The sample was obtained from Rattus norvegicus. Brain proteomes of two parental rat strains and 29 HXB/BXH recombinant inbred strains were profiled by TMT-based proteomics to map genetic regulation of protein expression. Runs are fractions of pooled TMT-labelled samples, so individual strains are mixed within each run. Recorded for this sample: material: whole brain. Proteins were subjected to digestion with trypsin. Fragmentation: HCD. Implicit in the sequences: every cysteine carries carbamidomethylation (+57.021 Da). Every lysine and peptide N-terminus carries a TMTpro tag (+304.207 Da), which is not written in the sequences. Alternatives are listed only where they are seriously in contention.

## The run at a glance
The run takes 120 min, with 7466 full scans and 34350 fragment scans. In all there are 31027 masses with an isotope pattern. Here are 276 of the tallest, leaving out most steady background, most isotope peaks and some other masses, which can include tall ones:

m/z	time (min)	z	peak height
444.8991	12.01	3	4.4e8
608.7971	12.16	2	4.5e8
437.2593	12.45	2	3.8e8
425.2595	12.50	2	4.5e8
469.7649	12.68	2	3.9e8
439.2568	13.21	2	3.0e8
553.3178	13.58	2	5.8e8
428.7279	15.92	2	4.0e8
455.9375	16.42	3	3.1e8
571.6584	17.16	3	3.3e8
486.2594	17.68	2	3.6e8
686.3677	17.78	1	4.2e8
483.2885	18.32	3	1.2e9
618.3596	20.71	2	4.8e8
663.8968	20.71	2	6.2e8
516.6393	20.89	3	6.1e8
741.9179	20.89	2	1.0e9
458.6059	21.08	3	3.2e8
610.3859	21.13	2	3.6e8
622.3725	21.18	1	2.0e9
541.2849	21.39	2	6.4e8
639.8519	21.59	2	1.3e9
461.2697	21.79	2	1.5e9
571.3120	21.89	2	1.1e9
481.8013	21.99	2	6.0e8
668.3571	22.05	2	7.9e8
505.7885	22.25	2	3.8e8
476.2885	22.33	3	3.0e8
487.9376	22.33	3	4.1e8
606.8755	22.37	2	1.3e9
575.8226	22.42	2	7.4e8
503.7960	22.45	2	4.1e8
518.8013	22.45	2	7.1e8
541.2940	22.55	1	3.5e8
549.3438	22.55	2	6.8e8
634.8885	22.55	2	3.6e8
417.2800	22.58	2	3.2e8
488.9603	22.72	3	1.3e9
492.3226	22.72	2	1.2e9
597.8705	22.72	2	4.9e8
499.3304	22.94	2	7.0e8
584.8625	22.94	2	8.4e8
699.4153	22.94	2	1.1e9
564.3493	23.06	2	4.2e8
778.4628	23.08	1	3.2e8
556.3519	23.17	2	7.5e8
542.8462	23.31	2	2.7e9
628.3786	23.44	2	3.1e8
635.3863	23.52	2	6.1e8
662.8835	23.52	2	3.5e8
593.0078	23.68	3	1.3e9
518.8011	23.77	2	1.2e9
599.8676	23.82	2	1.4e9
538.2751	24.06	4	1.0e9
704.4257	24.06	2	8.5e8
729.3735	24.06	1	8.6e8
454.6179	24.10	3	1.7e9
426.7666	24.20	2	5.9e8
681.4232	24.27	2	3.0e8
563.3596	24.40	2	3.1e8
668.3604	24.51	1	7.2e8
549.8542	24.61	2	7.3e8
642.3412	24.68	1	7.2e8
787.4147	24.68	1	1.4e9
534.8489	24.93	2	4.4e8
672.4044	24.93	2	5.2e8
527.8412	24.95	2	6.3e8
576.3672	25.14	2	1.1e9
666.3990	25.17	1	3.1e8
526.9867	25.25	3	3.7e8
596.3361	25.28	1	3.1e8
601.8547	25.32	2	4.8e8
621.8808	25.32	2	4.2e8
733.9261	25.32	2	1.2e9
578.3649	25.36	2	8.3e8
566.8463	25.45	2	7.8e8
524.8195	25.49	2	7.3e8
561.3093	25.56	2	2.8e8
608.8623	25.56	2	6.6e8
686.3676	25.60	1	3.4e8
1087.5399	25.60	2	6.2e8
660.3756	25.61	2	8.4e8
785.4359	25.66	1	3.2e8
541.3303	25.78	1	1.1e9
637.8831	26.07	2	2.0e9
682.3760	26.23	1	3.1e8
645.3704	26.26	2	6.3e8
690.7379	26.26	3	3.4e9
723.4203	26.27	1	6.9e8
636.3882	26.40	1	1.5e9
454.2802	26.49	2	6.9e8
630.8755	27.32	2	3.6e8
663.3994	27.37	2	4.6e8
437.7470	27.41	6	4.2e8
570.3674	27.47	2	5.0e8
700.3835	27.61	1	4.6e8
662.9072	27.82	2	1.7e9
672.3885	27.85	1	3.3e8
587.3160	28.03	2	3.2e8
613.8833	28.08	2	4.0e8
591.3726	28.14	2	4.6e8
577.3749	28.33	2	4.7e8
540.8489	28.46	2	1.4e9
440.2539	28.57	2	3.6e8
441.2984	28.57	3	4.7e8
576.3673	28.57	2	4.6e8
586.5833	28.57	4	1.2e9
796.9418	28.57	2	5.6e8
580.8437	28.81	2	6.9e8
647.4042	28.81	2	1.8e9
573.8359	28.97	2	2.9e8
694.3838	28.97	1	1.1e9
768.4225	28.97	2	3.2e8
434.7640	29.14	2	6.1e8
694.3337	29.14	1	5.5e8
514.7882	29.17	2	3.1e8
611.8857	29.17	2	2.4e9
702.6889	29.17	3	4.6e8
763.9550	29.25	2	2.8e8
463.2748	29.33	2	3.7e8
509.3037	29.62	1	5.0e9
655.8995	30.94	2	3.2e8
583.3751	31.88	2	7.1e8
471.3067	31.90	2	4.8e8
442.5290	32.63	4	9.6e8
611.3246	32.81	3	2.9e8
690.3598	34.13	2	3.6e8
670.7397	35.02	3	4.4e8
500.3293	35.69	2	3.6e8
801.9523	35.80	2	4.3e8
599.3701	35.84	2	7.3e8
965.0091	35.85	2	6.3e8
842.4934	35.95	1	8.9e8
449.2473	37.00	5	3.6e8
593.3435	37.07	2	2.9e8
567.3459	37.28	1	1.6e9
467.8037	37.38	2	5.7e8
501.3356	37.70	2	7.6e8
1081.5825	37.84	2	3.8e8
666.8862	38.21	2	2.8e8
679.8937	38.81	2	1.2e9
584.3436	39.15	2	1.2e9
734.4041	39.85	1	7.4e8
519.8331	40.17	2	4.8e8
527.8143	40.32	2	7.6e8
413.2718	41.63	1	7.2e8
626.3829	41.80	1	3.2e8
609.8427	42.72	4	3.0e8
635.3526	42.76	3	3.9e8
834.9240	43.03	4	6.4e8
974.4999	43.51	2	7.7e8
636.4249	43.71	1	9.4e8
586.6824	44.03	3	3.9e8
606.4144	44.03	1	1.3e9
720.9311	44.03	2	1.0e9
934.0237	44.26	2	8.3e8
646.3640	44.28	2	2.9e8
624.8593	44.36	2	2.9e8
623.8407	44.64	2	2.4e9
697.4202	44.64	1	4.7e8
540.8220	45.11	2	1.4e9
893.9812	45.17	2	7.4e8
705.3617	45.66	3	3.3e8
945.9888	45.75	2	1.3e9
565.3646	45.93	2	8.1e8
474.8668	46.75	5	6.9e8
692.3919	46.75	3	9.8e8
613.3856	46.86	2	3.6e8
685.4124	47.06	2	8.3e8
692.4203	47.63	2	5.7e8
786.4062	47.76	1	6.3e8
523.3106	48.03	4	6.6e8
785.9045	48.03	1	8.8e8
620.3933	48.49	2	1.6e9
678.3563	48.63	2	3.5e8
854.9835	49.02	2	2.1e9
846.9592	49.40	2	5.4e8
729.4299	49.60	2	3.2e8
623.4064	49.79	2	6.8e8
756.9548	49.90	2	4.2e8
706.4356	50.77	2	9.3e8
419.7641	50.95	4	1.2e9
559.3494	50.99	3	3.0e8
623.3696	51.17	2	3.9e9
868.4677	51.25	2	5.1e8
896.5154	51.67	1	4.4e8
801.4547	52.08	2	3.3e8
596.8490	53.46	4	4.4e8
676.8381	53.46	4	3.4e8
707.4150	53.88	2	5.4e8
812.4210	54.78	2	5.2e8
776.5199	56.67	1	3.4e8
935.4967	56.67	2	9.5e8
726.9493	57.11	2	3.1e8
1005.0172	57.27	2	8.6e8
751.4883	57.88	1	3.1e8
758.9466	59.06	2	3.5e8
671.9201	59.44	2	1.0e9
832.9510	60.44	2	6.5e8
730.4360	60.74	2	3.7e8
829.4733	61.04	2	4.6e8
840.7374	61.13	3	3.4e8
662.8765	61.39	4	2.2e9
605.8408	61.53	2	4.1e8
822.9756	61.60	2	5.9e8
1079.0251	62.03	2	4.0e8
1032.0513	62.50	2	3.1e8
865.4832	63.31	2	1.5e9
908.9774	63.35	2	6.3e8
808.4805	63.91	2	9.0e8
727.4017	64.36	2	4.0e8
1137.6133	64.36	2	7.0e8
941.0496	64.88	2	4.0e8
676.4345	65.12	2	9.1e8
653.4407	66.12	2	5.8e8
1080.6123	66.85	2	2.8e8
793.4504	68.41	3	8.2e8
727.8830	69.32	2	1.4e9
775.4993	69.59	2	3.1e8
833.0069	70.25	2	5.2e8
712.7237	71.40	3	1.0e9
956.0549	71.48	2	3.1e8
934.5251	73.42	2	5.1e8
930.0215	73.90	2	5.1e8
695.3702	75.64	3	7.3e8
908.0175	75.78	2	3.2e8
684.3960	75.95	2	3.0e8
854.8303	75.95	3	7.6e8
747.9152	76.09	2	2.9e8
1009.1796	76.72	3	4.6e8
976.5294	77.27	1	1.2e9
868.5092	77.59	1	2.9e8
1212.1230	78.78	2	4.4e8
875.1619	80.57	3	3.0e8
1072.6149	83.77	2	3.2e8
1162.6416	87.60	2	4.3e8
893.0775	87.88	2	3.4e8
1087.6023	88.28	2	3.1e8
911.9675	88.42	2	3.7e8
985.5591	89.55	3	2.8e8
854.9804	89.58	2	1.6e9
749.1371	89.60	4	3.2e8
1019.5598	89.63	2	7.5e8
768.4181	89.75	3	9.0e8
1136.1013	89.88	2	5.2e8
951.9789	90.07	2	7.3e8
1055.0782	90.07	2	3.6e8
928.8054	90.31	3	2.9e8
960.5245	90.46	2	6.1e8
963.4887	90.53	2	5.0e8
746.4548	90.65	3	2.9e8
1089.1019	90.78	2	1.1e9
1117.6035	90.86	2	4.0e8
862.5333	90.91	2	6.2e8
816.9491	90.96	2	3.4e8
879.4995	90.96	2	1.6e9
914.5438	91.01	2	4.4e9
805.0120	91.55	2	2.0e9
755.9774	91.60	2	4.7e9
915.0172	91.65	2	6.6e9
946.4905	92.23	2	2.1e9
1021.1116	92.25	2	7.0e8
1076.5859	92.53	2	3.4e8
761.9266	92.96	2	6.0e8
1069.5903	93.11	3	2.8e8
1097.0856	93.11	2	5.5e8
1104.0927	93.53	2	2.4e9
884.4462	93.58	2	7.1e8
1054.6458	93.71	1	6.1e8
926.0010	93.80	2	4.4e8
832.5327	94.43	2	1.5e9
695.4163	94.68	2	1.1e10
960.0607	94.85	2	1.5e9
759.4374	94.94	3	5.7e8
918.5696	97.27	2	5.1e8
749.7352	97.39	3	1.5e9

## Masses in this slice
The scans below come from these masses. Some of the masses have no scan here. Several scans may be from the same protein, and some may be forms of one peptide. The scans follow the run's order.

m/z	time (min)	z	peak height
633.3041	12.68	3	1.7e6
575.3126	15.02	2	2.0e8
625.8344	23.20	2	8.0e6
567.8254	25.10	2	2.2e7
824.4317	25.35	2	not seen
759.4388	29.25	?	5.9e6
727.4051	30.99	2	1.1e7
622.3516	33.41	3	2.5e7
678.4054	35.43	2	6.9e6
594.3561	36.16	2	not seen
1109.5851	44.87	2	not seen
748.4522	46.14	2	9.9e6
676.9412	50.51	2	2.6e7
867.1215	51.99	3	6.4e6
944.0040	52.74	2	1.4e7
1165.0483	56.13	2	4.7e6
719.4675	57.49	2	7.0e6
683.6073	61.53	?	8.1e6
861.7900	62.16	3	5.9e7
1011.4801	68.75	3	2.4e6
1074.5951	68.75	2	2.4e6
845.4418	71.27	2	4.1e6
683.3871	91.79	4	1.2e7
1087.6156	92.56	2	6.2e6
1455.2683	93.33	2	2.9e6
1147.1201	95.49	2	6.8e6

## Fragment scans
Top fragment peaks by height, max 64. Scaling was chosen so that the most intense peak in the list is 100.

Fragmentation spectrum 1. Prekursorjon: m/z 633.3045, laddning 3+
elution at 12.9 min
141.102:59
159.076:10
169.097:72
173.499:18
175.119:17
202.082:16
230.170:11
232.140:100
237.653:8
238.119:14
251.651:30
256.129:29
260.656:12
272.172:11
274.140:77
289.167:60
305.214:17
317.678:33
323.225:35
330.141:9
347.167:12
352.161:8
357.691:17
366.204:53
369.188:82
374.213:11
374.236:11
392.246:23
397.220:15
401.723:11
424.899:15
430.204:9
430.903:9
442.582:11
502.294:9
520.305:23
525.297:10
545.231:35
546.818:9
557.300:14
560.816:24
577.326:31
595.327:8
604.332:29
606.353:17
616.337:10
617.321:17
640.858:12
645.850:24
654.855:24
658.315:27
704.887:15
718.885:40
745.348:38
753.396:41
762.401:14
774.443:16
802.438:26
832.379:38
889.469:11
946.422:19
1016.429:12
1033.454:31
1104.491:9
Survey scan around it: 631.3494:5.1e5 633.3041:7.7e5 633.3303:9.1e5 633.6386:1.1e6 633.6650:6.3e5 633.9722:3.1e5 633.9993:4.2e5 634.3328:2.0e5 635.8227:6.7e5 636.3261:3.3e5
Assignments: 175.119 is y1, 232.140 is y2, 392.246 is b1, 520.305 is b2, 577.326 is b3, 802.438 is b6, 889.469 is b7, 352.161 is y6-18(2+), 502.294 is b2-18, 616.337 is b4-18, 617.321 is b4-17, 774.443 is a6, 305.214 is tag ion
Call: SQGGPASNSSLDM[Oxidation]NGR
Probability correct: 90%
Alternatives: none close

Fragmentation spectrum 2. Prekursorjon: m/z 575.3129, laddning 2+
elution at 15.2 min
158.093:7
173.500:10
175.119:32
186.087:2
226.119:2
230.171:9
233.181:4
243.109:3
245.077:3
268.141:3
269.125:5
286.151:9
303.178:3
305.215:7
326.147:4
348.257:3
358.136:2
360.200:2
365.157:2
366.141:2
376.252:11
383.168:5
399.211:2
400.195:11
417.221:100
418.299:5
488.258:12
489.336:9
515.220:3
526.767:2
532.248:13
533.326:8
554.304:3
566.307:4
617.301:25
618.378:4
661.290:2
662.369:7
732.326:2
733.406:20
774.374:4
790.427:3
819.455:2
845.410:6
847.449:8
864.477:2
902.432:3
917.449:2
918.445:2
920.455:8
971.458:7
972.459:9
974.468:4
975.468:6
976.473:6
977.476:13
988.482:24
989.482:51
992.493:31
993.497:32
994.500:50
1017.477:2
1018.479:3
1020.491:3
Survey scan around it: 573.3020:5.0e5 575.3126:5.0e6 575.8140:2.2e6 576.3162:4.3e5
Assignments: 175.119 is y1, 303.178 is y2, 360.200 is y3, 417.221 is y4, 532.248 is y5, 661.290 is y6, 774.374 is y7, 376.252 is b1, 489.336 is b2, 618.378 is b3, 733.406 is b4, 790.427 is b5, 847.449 is b6, 158.093 is y1-17, 286.151 is y2-17, 399.211 is y4-18, 400.195 is y4-17, 515.220 is y5-17, 348.257 is a1, 819.455 is a6, 566.307 is precursor-18(2+), 243.109 is GGQ internal, 358.136 is DGGQ internal, 305.215 is tag ion
Call: ALEDGGQR
Probability correct: 99%
Alternatives: none close
Probable second peptide in the scan: IDEANQR, 2+, precursor 575.31. Ions: 488.258 is y4, 533.326 is b2, 617.301 is y5, 662.369 is b3, 732.326 is y6

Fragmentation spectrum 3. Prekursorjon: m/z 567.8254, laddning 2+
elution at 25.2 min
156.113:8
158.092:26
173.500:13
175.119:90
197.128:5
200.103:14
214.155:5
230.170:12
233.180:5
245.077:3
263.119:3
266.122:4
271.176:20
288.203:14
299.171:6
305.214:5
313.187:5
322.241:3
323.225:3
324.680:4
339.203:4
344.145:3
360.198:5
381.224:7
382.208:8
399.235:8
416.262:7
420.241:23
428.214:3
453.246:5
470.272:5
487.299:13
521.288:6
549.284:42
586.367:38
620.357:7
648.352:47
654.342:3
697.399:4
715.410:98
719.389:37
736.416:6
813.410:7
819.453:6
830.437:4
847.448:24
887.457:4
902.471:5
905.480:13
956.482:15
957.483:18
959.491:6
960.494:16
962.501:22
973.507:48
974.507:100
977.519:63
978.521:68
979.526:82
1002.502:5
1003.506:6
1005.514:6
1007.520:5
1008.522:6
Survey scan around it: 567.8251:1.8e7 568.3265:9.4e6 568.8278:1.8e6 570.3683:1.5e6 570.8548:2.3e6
Assignments: 175.119 is y1, 288.203 is y2, 416.262 is y3, 487.299 is y4, 586.367 is y5, 715.410 is y6, 420.241 is b1, 549.284 is b2, 648.352 is b3, 719.389 is b4, 847.448 is b5, 158.092 is y1-17, 271.176 is y2-17, 399.235 is y3-17, 470.272 is y4-17, 697.399 is y6-18, 521.288 is a2, 620.357 is a3, 819.453 is a5, 200.103 is AQ internal, 299.171 is VAQ internal, 313.187 is AQL internal, 428.214 is EVAQ internal, 305.214 is tag ion
Call: DEVAQLR
Probability correct: 99%
Alternatives: none close

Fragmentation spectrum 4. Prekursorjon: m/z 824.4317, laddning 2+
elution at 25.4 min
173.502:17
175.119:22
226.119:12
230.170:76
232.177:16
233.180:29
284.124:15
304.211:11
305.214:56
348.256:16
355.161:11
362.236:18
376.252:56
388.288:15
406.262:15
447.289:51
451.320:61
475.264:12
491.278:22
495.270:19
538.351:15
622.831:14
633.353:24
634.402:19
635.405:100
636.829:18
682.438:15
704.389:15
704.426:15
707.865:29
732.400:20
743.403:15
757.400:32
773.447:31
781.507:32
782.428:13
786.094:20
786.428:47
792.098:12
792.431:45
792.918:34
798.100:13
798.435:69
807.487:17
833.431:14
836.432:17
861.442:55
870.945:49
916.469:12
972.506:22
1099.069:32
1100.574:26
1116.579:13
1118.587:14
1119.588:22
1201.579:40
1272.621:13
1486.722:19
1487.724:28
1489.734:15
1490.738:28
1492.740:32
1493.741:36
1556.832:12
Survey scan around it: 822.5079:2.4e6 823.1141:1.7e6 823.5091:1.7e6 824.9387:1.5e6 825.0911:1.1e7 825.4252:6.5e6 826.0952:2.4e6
Assignments: 175.119 is y1, 475.264 is y5, 732.400 is y8, 861.442 is y9, 1201.579 is y12, 1272.621 is y13, 376.252 is b1, 447.289 is b2, 916.469 is b6, 348.256 is a1, 305.214 is tag ion
Call: AAPQDELGSGGVSR
Probability correct: 90%
Alternatives: none close

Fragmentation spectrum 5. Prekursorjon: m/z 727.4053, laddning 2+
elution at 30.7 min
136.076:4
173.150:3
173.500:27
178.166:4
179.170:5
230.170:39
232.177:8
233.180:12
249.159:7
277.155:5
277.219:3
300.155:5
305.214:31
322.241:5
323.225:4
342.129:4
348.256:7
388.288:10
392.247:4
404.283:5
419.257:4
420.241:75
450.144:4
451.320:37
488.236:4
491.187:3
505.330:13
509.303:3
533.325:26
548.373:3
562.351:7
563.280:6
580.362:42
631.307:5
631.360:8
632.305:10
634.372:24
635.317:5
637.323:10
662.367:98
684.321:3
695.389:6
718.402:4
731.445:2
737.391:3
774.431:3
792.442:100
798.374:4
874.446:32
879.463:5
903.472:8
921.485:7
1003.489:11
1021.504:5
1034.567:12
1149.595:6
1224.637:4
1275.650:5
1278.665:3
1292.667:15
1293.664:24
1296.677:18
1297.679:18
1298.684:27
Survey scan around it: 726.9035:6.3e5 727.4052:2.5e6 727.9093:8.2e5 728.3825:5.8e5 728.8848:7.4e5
Assignments: 451.320 is y1, 580.362 is y2, 695.389 is y3, 792.442 is y4, 921.485 is y5, 1034.567 is y6, 420.241 is b1, 533.325 is b2, 662.367 is b3, 874.446 is b5, 1003.489 is b6, 562.351 is y2-18, 774.431 is y4-18, 903.472 is y5-18, 392.247 is a1, 505.330 is a2, 634.372 is a3, 718.402 is precursor-18(2+), 342.129 is EPD internal, 305.214 is tag ion
Call: DLEPDEK
Probability correct: 99%
Alternatives: none close

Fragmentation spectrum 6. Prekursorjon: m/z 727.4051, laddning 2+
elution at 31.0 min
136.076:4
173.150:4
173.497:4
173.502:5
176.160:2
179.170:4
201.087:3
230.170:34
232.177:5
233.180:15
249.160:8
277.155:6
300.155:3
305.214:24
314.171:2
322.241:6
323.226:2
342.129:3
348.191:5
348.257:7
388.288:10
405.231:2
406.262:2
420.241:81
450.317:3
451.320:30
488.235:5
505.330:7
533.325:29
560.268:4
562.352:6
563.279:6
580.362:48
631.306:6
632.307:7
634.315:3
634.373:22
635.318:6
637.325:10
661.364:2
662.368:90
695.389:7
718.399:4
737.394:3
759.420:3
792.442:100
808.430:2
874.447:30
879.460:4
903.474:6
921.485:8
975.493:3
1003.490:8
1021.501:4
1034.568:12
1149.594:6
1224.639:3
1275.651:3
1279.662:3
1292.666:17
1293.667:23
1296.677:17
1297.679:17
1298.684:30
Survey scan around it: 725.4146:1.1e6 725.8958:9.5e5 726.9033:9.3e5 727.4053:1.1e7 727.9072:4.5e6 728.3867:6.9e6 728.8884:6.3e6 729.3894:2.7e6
Same precursor as scan 5 and at about the same time. Shared peaks include that scan's b5, b6, y1, y2, y3, y4, y5 and y6.
Assignments: 451.320 is y1, 580.362 is y2, 695.389 is y3, 792.442 is y4, 921.485 is y5, 1034.568 is y6, 420.241 is b1, 533.325 is b2, 662.368 is b3, 759.420 is b4, 874.447 is b5, 1003.490 is b6, 562.352 is y2-18, 903.474 is y5-18, 505.330 is a2, 634.373 is a3, 975.493 is a6, 718.399 is precursor-18(2+), 342.129 is EPD internal, 305.214 is tag ion
Call: DLEPDEK
Probability correct: 99%
Alternatives: none close

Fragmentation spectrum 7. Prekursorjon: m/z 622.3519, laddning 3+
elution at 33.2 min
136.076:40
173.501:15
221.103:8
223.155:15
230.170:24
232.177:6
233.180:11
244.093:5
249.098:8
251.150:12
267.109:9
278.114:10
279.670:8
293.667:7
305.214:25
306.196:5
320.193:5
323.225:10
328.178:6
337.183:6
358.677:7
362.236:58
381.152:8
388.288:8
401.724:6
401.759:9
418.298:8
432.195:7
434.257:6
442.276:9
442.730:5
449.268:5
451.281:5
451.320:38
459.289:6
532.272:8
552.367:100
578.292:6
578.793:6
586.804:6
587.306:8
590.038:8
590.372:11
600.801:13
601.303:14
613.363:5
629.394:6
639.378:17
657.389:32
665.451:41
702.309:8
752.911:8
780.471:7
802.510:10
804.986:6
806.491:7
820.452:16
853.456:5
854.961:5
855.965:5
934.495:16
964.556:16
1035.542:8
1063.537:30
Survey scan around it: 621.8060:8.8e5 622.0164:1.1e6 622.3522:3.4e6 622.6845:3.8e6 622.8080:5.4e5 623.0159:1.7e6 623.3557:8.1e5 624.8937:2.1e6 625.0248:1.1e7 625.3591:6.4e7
Assignments: 451.320 is y1, 552.367 is y2, 665.451 is y3, 802.510 is y4, 401.759 is y4(2+), 362.236 is b1, 459.289 is b2, 657.389 is b4, 820.452 is b5, 934.495 is b6, 1063.537 is b7, 600.801 is b8(2+), 639.378 is b4-18, 629.394 is a4, 1035.542 is a7, 223.155 is HI-28 internal, 244.093 is NE internal, 249.098 is EH-18 internal, 251.150 is HI internal, 267.109 is EH internal, 278.114 is YN internal, 381.152 is NEH internal, 702.309 is PPTYNE internal, 136.076 is imm Y, 305.214 is tag ion, 601.303 is b8(2+)+i
Call: GPPTYNEHITK
Probability correct: 99%
Alternatives: none close

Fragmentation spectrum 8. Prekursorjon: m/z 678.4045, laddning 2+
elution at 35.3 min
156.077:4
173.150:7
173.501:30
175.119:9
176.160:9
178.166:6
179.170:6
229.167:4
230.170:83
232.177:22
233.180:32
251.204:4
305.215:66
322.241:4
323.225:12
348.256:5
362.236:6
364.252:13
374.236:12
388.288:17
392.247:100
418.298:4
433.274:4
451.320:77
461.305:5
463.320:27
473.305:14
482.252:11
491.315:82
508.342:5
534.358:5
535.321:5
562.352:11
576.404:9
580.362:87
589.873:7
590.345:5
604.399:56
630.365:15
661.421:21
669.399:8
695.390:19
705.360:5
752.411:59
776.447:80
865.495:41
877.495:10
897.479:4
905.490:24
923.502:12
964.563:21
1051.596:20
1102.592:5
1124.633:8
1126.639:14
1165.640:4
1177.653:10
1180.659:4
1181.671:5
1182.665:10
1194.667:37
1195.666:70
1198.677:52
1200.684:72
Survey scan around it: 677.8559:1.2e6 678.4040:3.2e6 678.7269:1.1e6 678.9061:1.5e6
Assignments: 451.320 is y1, 580.362 is y2, 695.390 is y3, 752.411 is y4, 865.495 is y5, 964.563 is y6, 392.247 is b1, 491.315 is b2, 604.399 is b3, 661.421 is b4, 776.447 is b5, 905.490 is b6, 562.352 is y2-18, 473.305 is b2-18, 364.252 is a1, 463.320 is a2, 576.404 is a3, 877.495 is a6, 669.399 is precursor-18(2+), 305.215 is tag ion
Call: SVLGDEK
Probability correct: 99%
Alternatives: none close

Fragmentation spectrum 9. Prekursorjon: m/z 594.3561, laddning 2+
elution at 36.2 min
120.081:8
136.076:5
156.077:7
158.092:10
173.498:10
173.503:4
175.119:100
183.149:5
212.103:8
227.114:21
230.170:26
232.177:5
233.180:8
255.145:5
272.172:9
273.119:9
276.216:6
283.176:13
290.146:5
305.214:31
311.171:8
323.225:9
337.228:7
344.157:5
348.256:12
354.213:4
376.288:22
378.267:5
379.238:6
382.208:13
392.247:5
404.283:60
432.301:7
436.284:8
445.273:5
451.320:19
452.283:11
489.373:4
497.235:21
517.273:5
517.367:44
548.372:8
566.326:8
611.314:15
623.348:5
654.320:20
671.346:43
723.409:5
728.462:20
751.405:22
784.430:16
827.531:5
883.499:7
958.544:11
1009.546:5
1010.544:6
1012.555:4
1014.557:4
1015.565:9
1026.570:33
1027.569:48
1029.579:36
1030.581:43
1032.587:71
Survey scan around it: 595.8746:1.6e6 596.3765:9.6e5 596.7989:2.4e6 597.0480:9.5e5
Assignments: 175.119 is y1, 290.146 is y2, 517.273 is y5, 671.346 is y7, 784.430 is y8, 404.283 is b1, 517.367 is b2, 728.462 is b5, 827.531 is b6, 158.092 is y1-17, 273.119 is y2-17, 344.157 is y3-17, 654.320 is y7-17, 376.288 is a1, 489.373 is a2, 212.103 is PGG internal, 311.171 is PGGV internal, 382.208 is PGGVA internal, 497.235 is PGGVAD internal, 305.214 is tag ion
Call: VIPGGVADR
Probability correct: 99%
Alternatives: none close

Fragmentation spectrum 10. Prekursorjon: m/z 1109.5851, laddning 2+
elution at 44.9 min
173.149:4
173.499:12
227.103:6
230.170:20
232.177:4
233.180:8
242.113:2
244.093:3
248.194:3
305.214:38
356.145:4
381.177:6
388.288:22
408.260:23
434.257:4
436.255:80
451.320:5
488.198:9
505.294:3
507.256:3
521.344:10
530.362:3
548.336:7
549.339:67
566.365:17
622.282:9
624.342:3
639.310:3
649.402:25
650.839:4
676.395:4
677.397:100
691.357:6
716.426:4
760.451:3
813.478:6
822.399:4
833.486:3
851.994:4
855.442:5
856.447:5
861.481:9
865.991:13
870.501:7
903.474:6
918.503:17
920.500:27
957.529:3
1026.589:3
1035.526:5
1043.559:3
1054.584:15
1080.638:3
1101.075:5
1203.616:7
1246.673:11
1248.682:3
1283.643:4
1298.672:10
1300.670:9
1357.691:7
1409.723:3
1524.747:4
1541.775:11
Assignments: 488.198 is y4, 920.500 is y5, 1035.526 is y6, 1203.616 is y8, 1300.670 is y9, 650.839 is y9(2+), 1357.691 is y10, 1541.775 is y12, 436.255 is b1, 549.339 is b2, 677.397 is b3, 861.481 is b5, 918.503 is b6, 1298.672 is b10, 865.991 is b11(2+), 1043.559 is b14(2+), 244.093 is y2-18, 903.474 is y5-17, 1283.643 is y9-17, 1524.747 is y12-17, 408.260 is a1, 521.344 is a2, 649.402 is a3, 833.486 is a5, 1101.075 is precursor-17(2+), 227.103 is PE internal, 242.113 is PSG internal, 356.145 is PEE internal, 381.177 is PPAD internal, 507.256 is PSGPPA internal, 530.362 is KP internal, 548.336 is DK internal, 716.426 is PADK internal, 813.478 is PPADK internal, 305.214 is tag ion
Call: MLQPSGPPADKPEEN
Probability correct: 99%
Alternatives: none close

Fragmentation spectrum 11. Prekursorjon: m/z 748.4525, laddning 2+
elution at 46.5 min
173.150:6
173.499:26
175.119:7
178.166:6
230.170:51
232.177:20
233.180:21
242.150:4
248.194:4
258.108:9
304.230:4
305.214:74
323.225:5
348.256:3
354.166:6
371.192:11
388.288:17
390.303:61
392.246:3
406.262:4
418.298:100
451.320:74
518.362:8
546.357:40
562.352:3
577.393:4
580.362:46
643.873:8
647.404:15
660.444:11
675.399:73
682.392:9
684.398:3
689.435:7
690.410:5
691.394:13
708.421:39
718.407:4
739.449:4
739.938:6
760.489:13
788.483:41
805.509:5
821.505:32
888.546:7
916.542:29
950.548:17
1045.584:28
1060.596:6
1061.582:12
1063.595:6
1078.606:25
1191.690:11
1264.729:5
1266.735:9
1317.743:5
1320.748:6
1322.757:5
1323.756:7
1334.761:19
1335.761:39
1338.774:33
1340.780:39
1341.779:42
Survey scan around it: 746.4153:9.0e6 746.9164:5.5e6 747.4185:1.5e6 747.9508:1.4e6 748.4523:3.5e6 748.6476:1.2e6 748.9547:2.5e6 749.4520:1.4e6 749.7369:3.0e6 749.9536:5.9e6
Assignments: 451.320 is y1, 580.362 is y2, 708.421 is y3, 821.505 is y4, 950.548 is y5, 1078.606 is y6, 418.298 is b1, 546.357 is b2, 675.399 is b3, 788.483 is b4, 916.542 is b5, 1045.584 is b6, 562.352 is y2-18, 690.410 is y3-18, 691.394 is y3-17, 1060.596 is y6-18, 1061.582 is y6-17, 390.303 is a1, 518.362 is a2, 647.404 is a3, 760.489 is a4, 888.546 is a5, 739.449 is precursor-18(2+), 739.938 is precursor-17(2+), 242.150 is LQ internal, 258.108 is QE internal, 371.192 is QEL internal, 305.214 is tag ion
Call: IQELQEK
Probability correct: 90%
Alternatives: LQELQEK - 10%
Mass alone cannot separate the I and L versions.

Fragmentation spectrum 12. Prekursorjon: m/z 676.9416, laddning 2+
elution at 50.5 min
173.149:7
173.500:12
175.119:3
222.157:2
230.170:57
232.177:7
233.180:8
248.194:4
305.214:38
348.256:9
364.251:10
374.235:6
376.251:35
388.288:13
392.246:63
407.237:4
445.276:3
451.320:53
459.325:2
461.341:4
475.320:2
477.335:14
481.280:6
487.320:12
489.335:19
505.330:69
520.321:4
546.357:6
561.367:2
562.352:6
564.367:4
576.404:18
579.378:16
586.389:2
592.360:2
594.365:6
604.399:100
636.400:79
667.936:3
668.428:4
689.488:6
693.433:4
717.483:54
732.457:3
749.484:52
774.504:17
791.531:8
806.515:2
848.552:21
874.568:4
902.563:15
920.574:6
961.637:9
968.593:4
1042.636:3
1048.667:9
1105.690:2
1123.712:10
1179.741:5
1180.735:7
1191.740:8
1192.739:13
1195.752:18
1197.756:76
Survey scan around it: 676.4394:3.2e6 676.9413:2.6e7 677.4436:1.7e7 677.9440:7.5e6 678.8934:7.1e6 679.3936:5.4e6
Assignments: 451.320 is y1, 579.378 is y2, 636.400 is y3, 749.484 is y4, 848.552 is y5, 961.637 is y6, 392.246 is b1, 505.330 is b2, 604.399 is b3, 717.483 is b4, 774.504 is b5, 902.563 is b6, 561.367 is y2-18, 562.352 is y2-17, 732.457 is y4-17, 487.320 is b2-18, 586.389 is b3-18, 364.251 is a1, 477.335 is a2, 576.404 is a3, 689.488 is a4, 874.568 is a6, 667.936 is precursor-18(2+), 668.428 is precursor-17(2+), 305.214 is tag ion
Call: SLVLGQK
Probability correct: 99%
Alternatives: none close

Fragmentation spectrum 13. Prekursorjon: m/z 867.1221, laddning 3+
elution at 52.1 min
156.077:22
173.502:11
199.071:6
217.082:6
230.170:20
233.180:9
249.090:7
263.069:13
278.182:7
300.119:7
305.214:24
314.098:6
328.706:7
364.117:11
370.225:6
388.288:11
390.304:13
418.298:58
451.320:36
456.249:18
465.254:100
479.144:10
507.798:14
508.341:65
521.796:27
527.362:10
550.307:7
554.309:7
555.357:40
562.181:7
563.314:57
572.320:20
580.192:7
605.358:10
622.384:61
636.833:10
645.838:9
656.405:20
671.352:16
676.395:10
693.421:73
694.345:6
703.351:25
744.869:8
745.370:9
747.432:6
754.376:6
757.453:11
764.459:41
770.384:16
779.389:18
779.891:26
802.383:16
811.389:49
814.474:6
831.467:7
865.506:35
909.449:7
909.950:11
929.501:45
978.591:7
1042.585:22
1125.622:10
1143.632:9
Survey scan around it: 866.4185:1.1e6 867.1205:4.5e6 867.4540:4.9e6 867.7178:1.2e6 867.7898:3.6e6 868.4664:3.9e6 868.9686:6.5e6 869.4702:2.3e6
Assignments: 451.320 is y1, 508.341 is y2, 622.384 is y3, 693.421 is y4, 764.459 is y5, 865.506 is y6, 978.591 is y7, 779.389 is y12(2+), 418.298 is b1, 555.357 is b2, 278.182 is b2(2+), 656.405 is b3, 328.706 is b3(2+), 757.453 is b4, 814.474 is b5, 929.501 is b6, 465.254 is b6(2+), 1042.585 is b7, 521.796 is b7(2+), 1143.632 is b8, 572.320 is b8(2+), 645.838 is b9(2+), 703.351 is b10(2+), 811.389 is b12(2+), 605.358 is y3-17, 676.395 is y4-17, 747.432 is y5-17, 770.384 is y12-18(2+), 370.225 is b4-18(2+), 456.249 is b6-18(2+), 1125.622 is b8-18, 563.314 is b8-18(2+), 636.833 is b9-18(2+), 694.345 is b10-18(2+), 744.869 is b11-18(2+), 802.383 is b12-18(2+), 909.449 is b14-18(2+), 390.304 is a1, 527.362 is a2, 199.071 is DT-18 internal, 217.082 is DT internal, 249.090 is TM[Oxidation] internal, 263.069 is M[Oxidation]D internal, 364.117 is TM[Oxidation]D internal, 479.144 is M[Oxidation]DTD internal, 305.214 is tag ion, 745.370 is b11-18(2+)+i, 779.891 is y12(2+)+i, 909.950 is b14-18(2+)+i
Call: LHTTGDLTM[Oxidation]DTDLTAANGK
Probability correct: 99%
Alternatives: none close

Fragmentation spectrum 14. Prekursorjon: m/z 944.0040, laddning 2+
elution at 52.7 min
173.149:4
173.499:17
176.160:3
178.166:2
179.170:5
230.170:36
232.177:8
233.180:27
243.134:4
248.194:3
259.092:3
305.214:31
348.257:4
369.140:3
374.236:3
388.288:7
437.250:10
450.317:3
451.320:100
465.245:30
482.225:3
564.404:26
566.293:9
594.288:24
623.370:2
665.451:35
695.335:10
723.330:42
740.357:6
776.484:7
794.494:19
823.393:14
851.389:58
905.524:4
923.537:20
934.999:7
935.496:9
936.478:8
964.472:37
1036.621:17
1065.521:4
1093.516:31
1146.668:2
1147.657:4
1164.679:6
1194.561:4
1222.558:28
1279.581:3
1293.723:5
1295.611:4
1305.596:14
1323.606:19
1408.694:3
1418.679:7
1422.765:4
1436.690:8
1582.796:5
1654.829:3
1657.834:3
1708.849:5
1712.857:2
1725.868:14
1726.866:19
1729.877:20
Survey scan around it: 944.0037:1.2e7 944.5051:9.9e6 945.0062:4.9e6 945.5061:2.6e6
Assignments: 451.320 is y1, 564.404 is y2, 665.451 is y3, 794.494 is y4, 923.537 is y5, 1036.621 is y6, 1164.679 is y7, 1293.723 is y8, 1422.765 is y9, 465.245 is b1, 594.288 is b2, 723.330 is b3, 851.389 is b4, 964.472 is b5, 1093.516 is b6, 1222.558 is b7, 1323.606 is b8, 1436.690 is b9, 776.484 is y4-18, 905.524 is y5-18, 1146.668 is y7-18, 1147.657 is y7-17, 1305.596 is b8-18, 1418.679 is b9-18, 437.250 is a1, 566.293 is a2, 695.335 is a3, 823.393 is a4, 936.478 is a5, 1065.521 is a6, 1194.561 is a7, 1295.611 is a8, 1408.694 is a9, 934.999 is precursor-18(2+), 935.496 is precursor-17(2+), 243.134 is LE internal, 259.092 is EE internal, 305.214 is tag ion
Call: CEEQLEETIK
Probability correct: 99%
Alternatives: none close

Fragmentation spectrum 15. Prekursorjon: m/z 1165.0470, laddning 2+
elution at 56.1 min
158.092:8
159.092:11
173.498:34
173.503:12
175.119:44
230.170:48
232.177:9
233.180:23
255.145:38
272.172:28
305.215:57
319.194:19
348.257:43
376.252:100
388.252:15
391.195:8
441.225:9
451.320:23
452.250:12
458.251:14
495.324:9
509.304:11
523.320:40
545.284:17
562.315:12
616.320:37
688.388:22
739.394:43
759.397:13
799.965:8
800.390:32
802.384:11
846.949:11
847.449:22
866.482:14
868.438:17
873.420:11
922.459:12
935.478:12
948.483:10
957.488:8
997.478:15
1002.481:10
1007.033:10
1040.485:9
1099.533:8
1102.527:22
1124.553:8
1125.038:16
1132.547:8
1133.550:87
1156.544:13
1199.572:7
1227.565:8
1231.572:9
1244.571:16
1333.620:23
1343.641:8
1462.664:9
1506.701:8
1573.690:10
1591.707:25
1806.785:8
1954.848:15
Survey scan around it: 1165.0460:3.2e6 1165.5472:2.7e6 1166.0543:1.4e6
Assignments: 175.119 is y1, 272.172 is y2, 458.251 is y3, 545.284 is y4, 616.320 is y5, 802.384 is y7, 873.420 is y8, 1102.527 is y10, 1231.572 is y11, 1806.785 is y16, 376.252 is b1, 523.320 is b2, 739.394 is b4, 868.438 is b5, 997.478 is b6, 1227.565 is b8, 158.092 is y1-17, 255.145 is y2-17, 441.225 is y3-17, 1573.690 is y14-17, 348.257 is a1, 495.324 is a2, 1199.572 is a8, 1156.544 is precursor-17(2+), 159.092 is imm W, 305.215 is tag ion
Call: AFTDEETETQAGEASWPR
Probability correct: 99%
Alternatives: none close

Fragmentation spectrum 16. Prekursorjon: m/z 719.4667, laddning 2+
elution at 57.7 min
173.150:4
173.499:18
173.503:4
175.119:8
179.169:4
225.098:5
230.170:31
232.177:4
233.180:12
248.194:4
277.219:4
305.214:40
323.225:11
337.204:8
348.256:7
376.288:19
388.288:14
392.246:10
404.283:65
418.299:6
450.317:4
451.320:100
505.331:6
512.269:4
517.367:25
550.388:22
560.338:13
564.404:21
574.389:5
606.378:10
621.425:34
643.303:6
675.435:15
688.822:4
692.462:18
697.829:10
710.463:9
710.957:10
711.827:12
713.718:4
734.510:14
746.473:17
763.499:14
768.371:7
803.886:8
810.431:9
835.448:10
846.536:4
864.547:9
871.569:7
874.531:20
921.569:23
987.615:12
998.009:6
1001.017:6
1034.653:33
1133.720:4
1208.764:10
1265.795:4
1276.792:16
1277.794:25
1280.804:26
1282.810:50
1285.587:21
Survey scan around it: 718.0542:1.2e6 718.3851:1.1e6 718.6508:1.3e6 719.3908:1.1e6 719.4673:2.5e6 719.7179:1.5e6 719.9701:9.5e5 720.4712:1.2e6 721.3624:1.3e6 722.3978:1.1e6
Assignments: 451.320 is y1, 564.404 is y2, 692.462 is y3, 763.499 is y4, 864.547 is y5, 921.569 is y6, 1034.653 is y7, 404.283 is b1, 517.367 is b2, 574.389 is b3, 675.435 is b4, 746.473 is b5, 874.531 is b6, 987.615 is b7, 846.536 is y5-18, 376.288 is a1, 710.463 is precursor-18(2+), 710.957 is precursor-17(2+), 305.214 is tag ion
Call: VLGTAQLK
Probability correct: 99%
Alternatives: none close

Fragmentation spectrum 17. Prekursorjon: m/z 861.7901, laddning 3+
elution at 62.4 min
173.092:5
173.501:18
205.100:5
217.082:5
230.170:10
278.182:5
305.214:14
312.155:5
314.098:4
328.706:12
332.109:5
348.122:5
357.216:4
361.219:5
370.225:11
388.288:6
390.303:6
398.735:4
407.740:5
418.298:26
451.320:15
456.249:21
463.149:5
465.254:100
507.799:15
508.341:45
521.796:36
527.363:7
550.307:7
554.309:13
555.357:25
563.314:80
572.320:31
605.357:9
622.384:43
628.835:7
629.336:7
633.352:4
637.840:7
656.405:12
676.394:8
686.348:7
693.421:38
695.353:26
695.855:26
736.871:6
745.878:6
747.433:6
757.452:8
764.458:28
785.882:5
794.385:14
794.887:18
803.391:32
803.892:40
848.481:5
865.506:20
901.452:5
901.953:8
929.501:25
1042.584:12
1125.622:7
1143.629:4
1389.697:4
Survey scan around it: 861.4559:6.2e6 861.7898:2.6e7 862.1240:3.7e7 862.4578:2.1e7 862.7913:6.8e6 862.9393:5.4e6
Compared with scan 13, the neutral mass is about 16.00 Da lighter. The peaks in common include that scan's b8, b8(2+), y1, y2, y3, y4, y5 and y6. Moved by the same mass, divided by the ion's charge: scan 13's b9(2+) to 637.840, b10(2+) to 695.353, b12(2+) to 803.391.
Assignments: 451.320 is y1, 508.341 is y2, 622.384 is y3, 693.421 is y4, 764.458 is y5, 865.506 is y6, 418.298 is b1, 555.357 is b2, 278.182 is b2(2+), 656.405 is b3, 328.706 is b3(2+), 757.452 is b4, 407.740 is b5(2+), 929.501 is b6, 465.254 is b6(2+), 1042.584 is b7, 521.796 is b7(2+), 1143.629 is b8, 572.320 is b8(2+), 637.840 is b9(2+), 1389.697 is b10, 695.353 is b10(2+), 745.878 is b11(2+), 803.391 is b12(2+), 605.357 is y3-17, 676.394 is y4-17, 747.433 is y5-17, 848.481 is y6-17, 370.225 is b4-18(2+), 398.735 is b5-18(2+), 456.249 is b6-18(2+), 1125.622 is b8-18, 563.314 is b8-18(2+), 628.835 is b9-18(2+), 686.348 is b10-18(2+), 736.871 is b11-18(2+), 794.385 is b12-18(2+), 901.452 is b14-18(2+), 390.303 is a1, 527.363 is a2, 173.092 is TA internal, 217.082 is DT internal, 314.098 is DTD-18 internal, 332.109 is DTD internal, 348.122 is TMD internal, 357.216 is LTAA internal, 463.149 is MDTD internal, 305.214 is tag ion, 629.336 is b9-18(2+)+i, 695.855 is b10(2+)+i, 794.887 is b12-18(2+)+i, 803.892 is b12(2+)+i, 901.953 is b14-18(2+)+i
Call: LHTTGDLTMDTDLTAANGK
Probability correct: 99%
Alternatives: none close

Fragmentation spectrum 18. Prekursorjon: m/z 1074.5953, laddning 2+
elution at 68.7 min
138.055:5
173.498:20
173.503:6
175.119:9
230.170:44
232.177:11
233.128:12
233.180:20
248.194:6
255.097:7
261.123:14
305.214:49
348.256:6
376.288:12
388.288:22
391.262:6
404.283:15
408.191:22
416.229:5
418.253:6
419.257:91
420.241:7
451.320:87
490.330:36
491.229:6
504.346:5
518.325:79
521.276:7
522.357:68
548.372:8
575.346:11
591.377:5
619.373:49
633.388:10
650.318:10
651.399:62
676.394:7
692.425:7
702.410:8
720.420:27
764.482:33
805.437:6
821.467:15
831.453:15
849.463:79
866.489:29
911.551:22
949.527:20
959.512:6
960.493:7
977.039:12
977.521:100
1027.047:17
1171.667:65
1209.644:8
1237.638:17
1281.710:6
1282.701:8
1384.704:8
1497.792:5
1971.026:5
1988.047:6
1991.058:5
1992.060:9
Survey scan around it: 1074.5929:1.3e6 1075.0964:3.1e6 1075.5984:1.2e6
Assignments: 451.320 is y1, 522.357 is y2, 651.399 is y3, 764.482 is y4, 911.551 is y5, 1171.667 is y7, 419.257 is b1, 518.325 is b2, 619.373 is b3, 720.420 is b4, 849.463 is b5, 977.521 is b6, 1237.638 is b8, 1384.704 is b9, 1497.792 is b10, 504.346 is y2-18, 633.388 is y3-18, 1281.710 is y8-18, 1282.701 is y8-17, 702.410 is b4-18, 831.453 is b5-18, 959.512 is b6-18, 960.493 is b6-17, 391.262 is a1, 490.330 is a2, 591.377 is a3, 692.425 is a4, 821.467 is a5, 949.527 is a6, 1209.644 is a8, 233.128 is PY-28 internal, 261.123 is PY internal, 408.191 is PYF internal, 521.276 is PYFI internal, 650.318 is PYFIE internal, 305.214 is tag ion
Call: NVTTEQPYFIEAK
Probability correct: 99%
Alternatives: none close

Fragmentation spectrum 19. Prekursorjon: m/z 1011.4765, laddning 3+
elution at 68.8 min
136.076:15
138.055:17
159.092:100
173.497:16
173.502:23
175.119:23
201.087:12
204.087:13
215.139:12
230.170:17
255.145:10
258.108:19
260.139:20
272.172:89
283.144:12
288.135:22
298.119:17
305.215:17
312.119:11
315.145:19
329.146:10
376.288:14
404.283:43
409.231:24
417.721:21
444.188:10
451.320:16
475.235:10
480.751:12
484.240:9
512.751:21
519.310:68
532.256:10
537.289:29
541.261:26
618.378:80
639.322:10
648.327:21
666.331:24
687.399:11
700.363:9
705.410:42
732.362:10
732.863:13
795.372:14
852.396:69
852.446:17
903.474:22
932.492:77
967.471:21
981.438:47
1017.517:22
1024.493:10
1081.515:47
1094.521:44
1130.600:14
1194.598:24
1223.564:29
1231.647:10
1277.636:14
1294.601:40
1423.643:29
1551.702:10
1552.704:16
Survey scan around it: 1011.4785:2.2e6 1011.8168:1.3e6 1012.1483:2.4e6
Assignments: 175.119 is y1, 272.172 is y2, 409.231 is y3, 537.289 is y4, 666.331 is y5, 795.372 is y6, 852.396 is y7, 981.438 is y8, 1094.521 is y9, 1223.564 is y10, 1294.601 is y11, 1423.643 is y12, 1551.702 is y13, 404.283 is b1, 519.310 is b2, 618.378 is b3, 705.410 is b4, 852.446 is b5, 967.471 is b6, 1024.493 is b7, 1081.515 is b8, 1194.598 is b9, 255.145 is y2-17, 648.327 is y5-18, 687.399 is b4-18, 903.474 is b6-64, 1017.517 is b8-64, 1130.600 is b9-64, 1231.647 is b10-64, 1277.636 is b10-18, 376.288 is a1, 201.087 is EA internal, 215.139 is LT internal, 258.108 is QE internal, 260.139 is TW-28 internal, 288.135 is TW internal, 315.145 is WQ internal, 329.146 is QEA internal, 444.188 is WQE internal, 159.092 is imm W, 305.215 is tag ion, 1552.704 is y13+i
Call: VDVSM[Oxidation]DGGLTWQEAELEGEEQHPR
Probability correct: 99%
Alternatives: none close

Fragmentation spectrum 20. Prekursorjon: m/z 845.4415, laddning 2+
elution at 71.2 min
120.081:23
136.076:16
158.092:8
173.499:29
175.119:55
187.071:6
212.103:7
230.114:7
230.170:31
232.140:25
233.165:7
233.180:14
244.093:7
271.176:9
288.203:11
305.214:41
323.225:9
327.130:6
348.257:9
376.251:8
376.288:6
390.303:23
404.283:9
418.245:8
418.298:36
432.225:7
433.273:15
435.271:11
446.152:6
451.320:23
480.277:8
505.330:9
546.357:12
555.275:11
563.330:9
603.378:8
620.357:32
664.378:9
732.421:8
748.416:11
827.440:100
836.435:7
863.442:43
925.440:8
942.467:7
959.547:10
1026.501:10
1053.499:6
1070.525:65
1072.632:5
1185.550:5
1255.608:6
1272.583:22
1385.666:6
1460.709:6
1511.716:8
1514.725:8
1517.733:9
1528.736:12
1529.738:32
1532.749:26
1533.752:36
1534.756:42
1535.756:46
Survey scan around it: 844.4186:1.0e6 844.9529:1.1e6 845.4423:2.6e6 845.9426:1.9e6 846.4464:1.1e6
Assignments: 175.119 is y1, 288.203 is y2, 435.271 is y3, 563.330 is y4, 664.378 is y5, 827.440 is y6, 942.467 is y7, 1070.525 is y8, 1185.550 is y9, 1272.583 is y10, 418.298 is b1, 505.330 is b2, 620.357 is b3, 748.416 is b4, 863.442 is b5, 1026.501 is b6, 1255.608 is b8, 158.092 is y1-17, 271.176 is y2-17, 418.245 is y3-17, 925.440 is y7-17, 1053.499 is y8-17, 1385.666 is b9-17, 390.303 is a1, 836.435 is precursor-18(2+), 212.103 is TQ-18 internal, 230.114 is TQ internal, 244.093 is DQ internal, 446.152 is SDQD internal, 120.081 is imm F, 136.076 is imm Y, 305.214 is tag ion
Call: LSDQDYTQFIR
Probability correct: 99%
Alternatives: none close

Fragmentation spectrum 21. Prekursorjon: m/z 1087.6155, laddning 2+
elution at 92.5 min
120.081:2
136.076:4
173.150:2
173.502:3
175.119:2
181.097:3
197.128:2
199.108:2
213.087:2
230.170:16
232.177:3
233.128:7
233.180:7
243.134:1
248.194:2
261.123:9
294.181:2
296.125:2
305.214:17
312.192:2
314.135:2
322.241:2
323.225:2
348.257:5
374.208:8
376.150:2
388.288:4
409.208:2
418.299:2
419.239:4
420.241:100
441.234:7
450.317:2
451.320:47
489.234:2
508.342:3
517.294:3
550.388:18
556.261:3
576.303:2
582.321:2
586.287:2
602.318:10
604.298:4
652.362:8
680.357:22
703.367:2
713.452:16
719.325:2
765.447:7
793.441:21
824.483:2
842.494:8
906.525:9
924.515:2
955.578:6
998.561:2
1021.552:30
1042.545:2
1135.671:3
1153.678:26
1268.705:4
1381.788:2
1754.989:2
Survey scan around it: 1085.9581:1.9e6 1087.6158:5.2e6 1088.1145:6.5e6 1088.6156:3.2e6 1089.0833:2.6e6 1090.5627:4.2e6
Assignments: 451.320 is y1, 550.388 is y2, 713.452 is y3, 842.494 is y4, 955.578 is y5, 1153.678 is y7, 1268.705 is y8, 1381.788 is y9, 1754.989 is y12, 420.241 is b1, 517.294 is b2, 680.357 is b3, 793.441 is b4, 906.525 is b5, 1021.552 is b6, 824.483 is y4-18, 1135.671 is y7-18, 652.362 is a3, 765.447 is a4, 181.097 is PT-18 internal, 199.108 is PT internal, 213.087 is DP internal, 233.128 is PY-28 internal, 243.134 is LE internal, 261.123 is PY internal, 294.181 is PTL-18 internal, 296.125 is DPT-18 internal, 312.192 is PTL internal, 314.135 is DPT internal, 374.208 is PYL internal, 441.234 is PTLE internal, 602.318 is PYLLD internal, 604.298 is PTLEY internal, 703.367 is PTLEYV internal, 136.076 is imm Y, 305.214 is tag ion
Call: DPYLLDPTLEYVK
Probability correct: 99%
Alternatives: none close

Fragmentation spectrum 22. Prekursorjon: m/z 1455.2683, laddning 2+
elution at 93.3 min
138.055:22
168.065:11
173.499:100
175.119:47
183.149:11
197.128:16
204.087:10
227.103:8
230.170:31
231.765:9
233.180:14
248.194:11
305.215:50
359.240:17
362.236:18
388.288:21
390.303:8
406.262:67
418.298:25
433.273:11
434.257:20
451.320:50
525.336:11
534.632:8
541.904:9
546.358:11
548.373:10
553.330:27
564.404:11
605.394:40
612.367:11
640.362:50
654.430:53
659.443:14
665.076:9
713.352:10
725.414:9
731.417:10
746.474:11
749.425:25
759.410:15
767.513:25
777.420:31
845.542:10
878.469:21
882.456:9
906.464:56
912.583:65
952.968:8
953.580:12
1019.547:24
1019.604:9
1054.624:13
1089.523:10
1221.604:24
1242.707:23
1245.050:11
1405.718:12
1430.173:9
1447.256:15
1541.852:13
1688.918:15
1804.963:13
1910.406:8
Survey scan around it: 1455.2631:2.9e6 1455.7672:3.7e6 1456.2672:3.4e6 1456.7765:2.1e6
Assignments: 175.119 is y1, 359.240 is y3, 654.430 is y6, 767.513 is y7, 953.580 is y9, 1054.624 is y10, 1242.707 is y12, 1541.852 is y15, 1688.918 is y16, 406.262 is b1, 553.330 is b2, 640.362 is b3, 777.420 is b4, 906.464 is b5, 1019.547 is b6, 1221.604 is b8, 759.410 is b4-18, 525.336 is a2, 612.367 is a3, 749.425 is a4, 878.469 is a5, 305.215 is tag ion
Call: TFSHELSDFGLESTTGEIPVVAIR
Probability correct: 99%
Alternatives: none close

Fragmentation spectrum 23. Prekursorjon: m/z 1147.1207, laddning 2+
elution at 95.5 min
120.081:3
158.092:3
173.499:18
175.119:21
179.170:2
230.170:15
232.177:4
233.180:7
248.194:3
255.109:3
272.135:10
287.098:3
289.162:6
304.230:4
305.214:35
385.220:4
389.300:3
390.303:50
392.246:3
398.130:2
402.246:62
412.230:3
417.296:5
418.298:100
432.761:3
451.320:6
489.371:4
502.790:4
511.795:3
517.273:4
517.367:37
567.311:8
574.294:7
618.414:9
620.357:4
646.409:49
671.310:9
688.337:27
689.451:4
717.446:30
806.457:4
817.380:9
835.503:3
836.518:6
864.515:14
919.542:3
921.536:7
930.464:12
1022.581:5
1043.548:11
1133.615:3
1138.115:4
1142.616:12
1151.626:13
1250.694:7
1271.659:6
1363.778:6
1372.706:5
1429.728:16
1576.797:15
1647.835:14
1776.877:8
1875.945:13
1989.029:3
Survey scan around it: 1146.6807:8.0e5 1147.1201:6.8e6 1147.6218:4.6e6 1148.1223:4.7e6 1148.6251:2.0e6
Assignments: 175.119 is y1, 289.162 is y2, 402.246 is y3, 517.273 is y4, 574.294 is y5, 688.337 is y6, 817.380 is y7, 930.464 is y8, 1043.548 is y9, 1142.616 is y10, 1271.659 is y11, 1372.706 is y12, 1429.728 is y13, 1576.797 is y14, 1647.835 is y15, 1776.877 is y16, 1875.945 is y17, 418.298 is b1, 517.367 is b2, 646.409 is b3, 717.446 is b4, 864.515 is b5, 921.536 is b6, 1022.581 is b7, 1151.626 is b8, 1250.694 is b9, 1363.778 is b10, 158.092 is y1-17, 272.135 is y2-17, 385.220 is y3-17, 671.310 is y6-17, 1133.615 is b8-18, 390.303 is a1, 489.371 is a2, 618.414 is a3, 689.451 is a4, 836.518 is a5, 1138.115 is precursor-18(2+), 287.098 is NGD internal, 120.081 is imm F, 305.214 is tag ion
Call: IVEAFGTEVLLENGDINR
Probability correct: 99%
Alternatives: none close

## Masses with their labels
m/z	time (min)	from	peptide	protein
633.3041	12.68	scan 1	SQGGPASNSSLDM[Oxidation]NGR	Camkk2
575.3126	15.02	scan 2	ALEDGGQR	Zfp638
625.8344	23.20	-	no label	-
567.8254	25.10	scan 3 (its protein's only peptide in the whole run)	DEVAQLR	Ldhb (rests on one peptide)
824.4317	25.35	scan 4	AAPQDELGSGGVSR	Camkk2
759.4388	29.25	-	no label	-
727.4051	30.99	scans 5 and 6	DLEPDEK	Zfp638
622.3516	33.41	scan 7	GPPTYNEHITK	Cit
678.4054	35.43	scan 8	SVLGDEK	Cit
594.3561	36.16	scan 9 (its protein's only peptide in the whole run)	VIPGGVADR	Lin7b (rests on one peptide)
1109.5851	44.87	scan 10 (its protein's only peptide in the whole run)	MLQPSGPPADKPEEN	Sf3b5 (rests on one peptide)
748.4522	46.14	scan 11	IQELQEK	Cit
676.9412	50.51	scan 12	SLVLGQK	Macroh2a2
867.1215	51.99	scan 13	LHTTGDLTM[Oxidation]DTDLTAANGK	Hspa12a
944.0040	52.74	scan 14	CEEQLEETIK	Macroh2a2
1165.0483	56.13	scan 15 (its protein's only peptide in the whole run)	AFTDEETETQAGEASWPR	Dmwd (rests on one peptide)
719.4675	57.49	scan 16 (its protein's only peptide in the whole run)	VLGTAQLK	Cc2d1a (rests on one peptide)
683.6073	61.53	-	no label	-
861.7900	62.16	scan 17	LHTTGDLTMDTDLTAANGK	Hspa12a
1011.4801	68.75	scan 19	VDVSM[Oxidation]DGGLTWQEAELEGEEQHPR	Suox
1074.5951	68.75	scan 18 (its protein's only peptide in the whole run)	NVTTEQPYFIEAK	Ttc21b (rests on one peptide)
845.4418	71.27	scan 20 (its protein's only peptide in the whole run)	LSDQDYTQFIR	Mrps9 (rests on one peptide)
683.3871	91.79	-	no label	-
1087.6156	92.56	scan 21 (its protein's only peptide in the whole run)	DPYLLDPTLEYVK	Bcar3 (rests on one peptide)
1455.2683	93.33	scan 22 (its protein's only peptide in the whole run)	TFSHELSDFGLESTTGEIPVVAIR	Pdia3 (rests on one peptide)
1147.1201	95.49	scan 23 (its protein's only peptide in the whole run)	IVEAFGTEVLLENGDINR	Dcakd (rests on one peptide)

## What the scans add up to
- Scans 1 and 4: 2 peptides of calcium/calmodulin-dependent protein kinase (Camkk2, F1LPT4). These scans cover residues 14-27 and 104-119 of its 641 residues.
- Scans 2, 5 and 6: 2 peptides of Zinc finger protein 638 (Zfp638, A0ABK0LYF2). These scans cover residues 674-681 and 1931-1937 of its 2017 residues.
- Scans 7, 8 and 11: 3 peptides of Citron rho-interacting kinase (Cit, E9PSL7). These scans cover residues 637-643, 1089-1095 and 1951-1961 of its 2055 residues.
- Scans 12 and 14: 2 peptides of Core histone macro-H2A (Macroh2a2, B1WC28). These scans cover residues 190-196 and 286-295 of its 372 residues.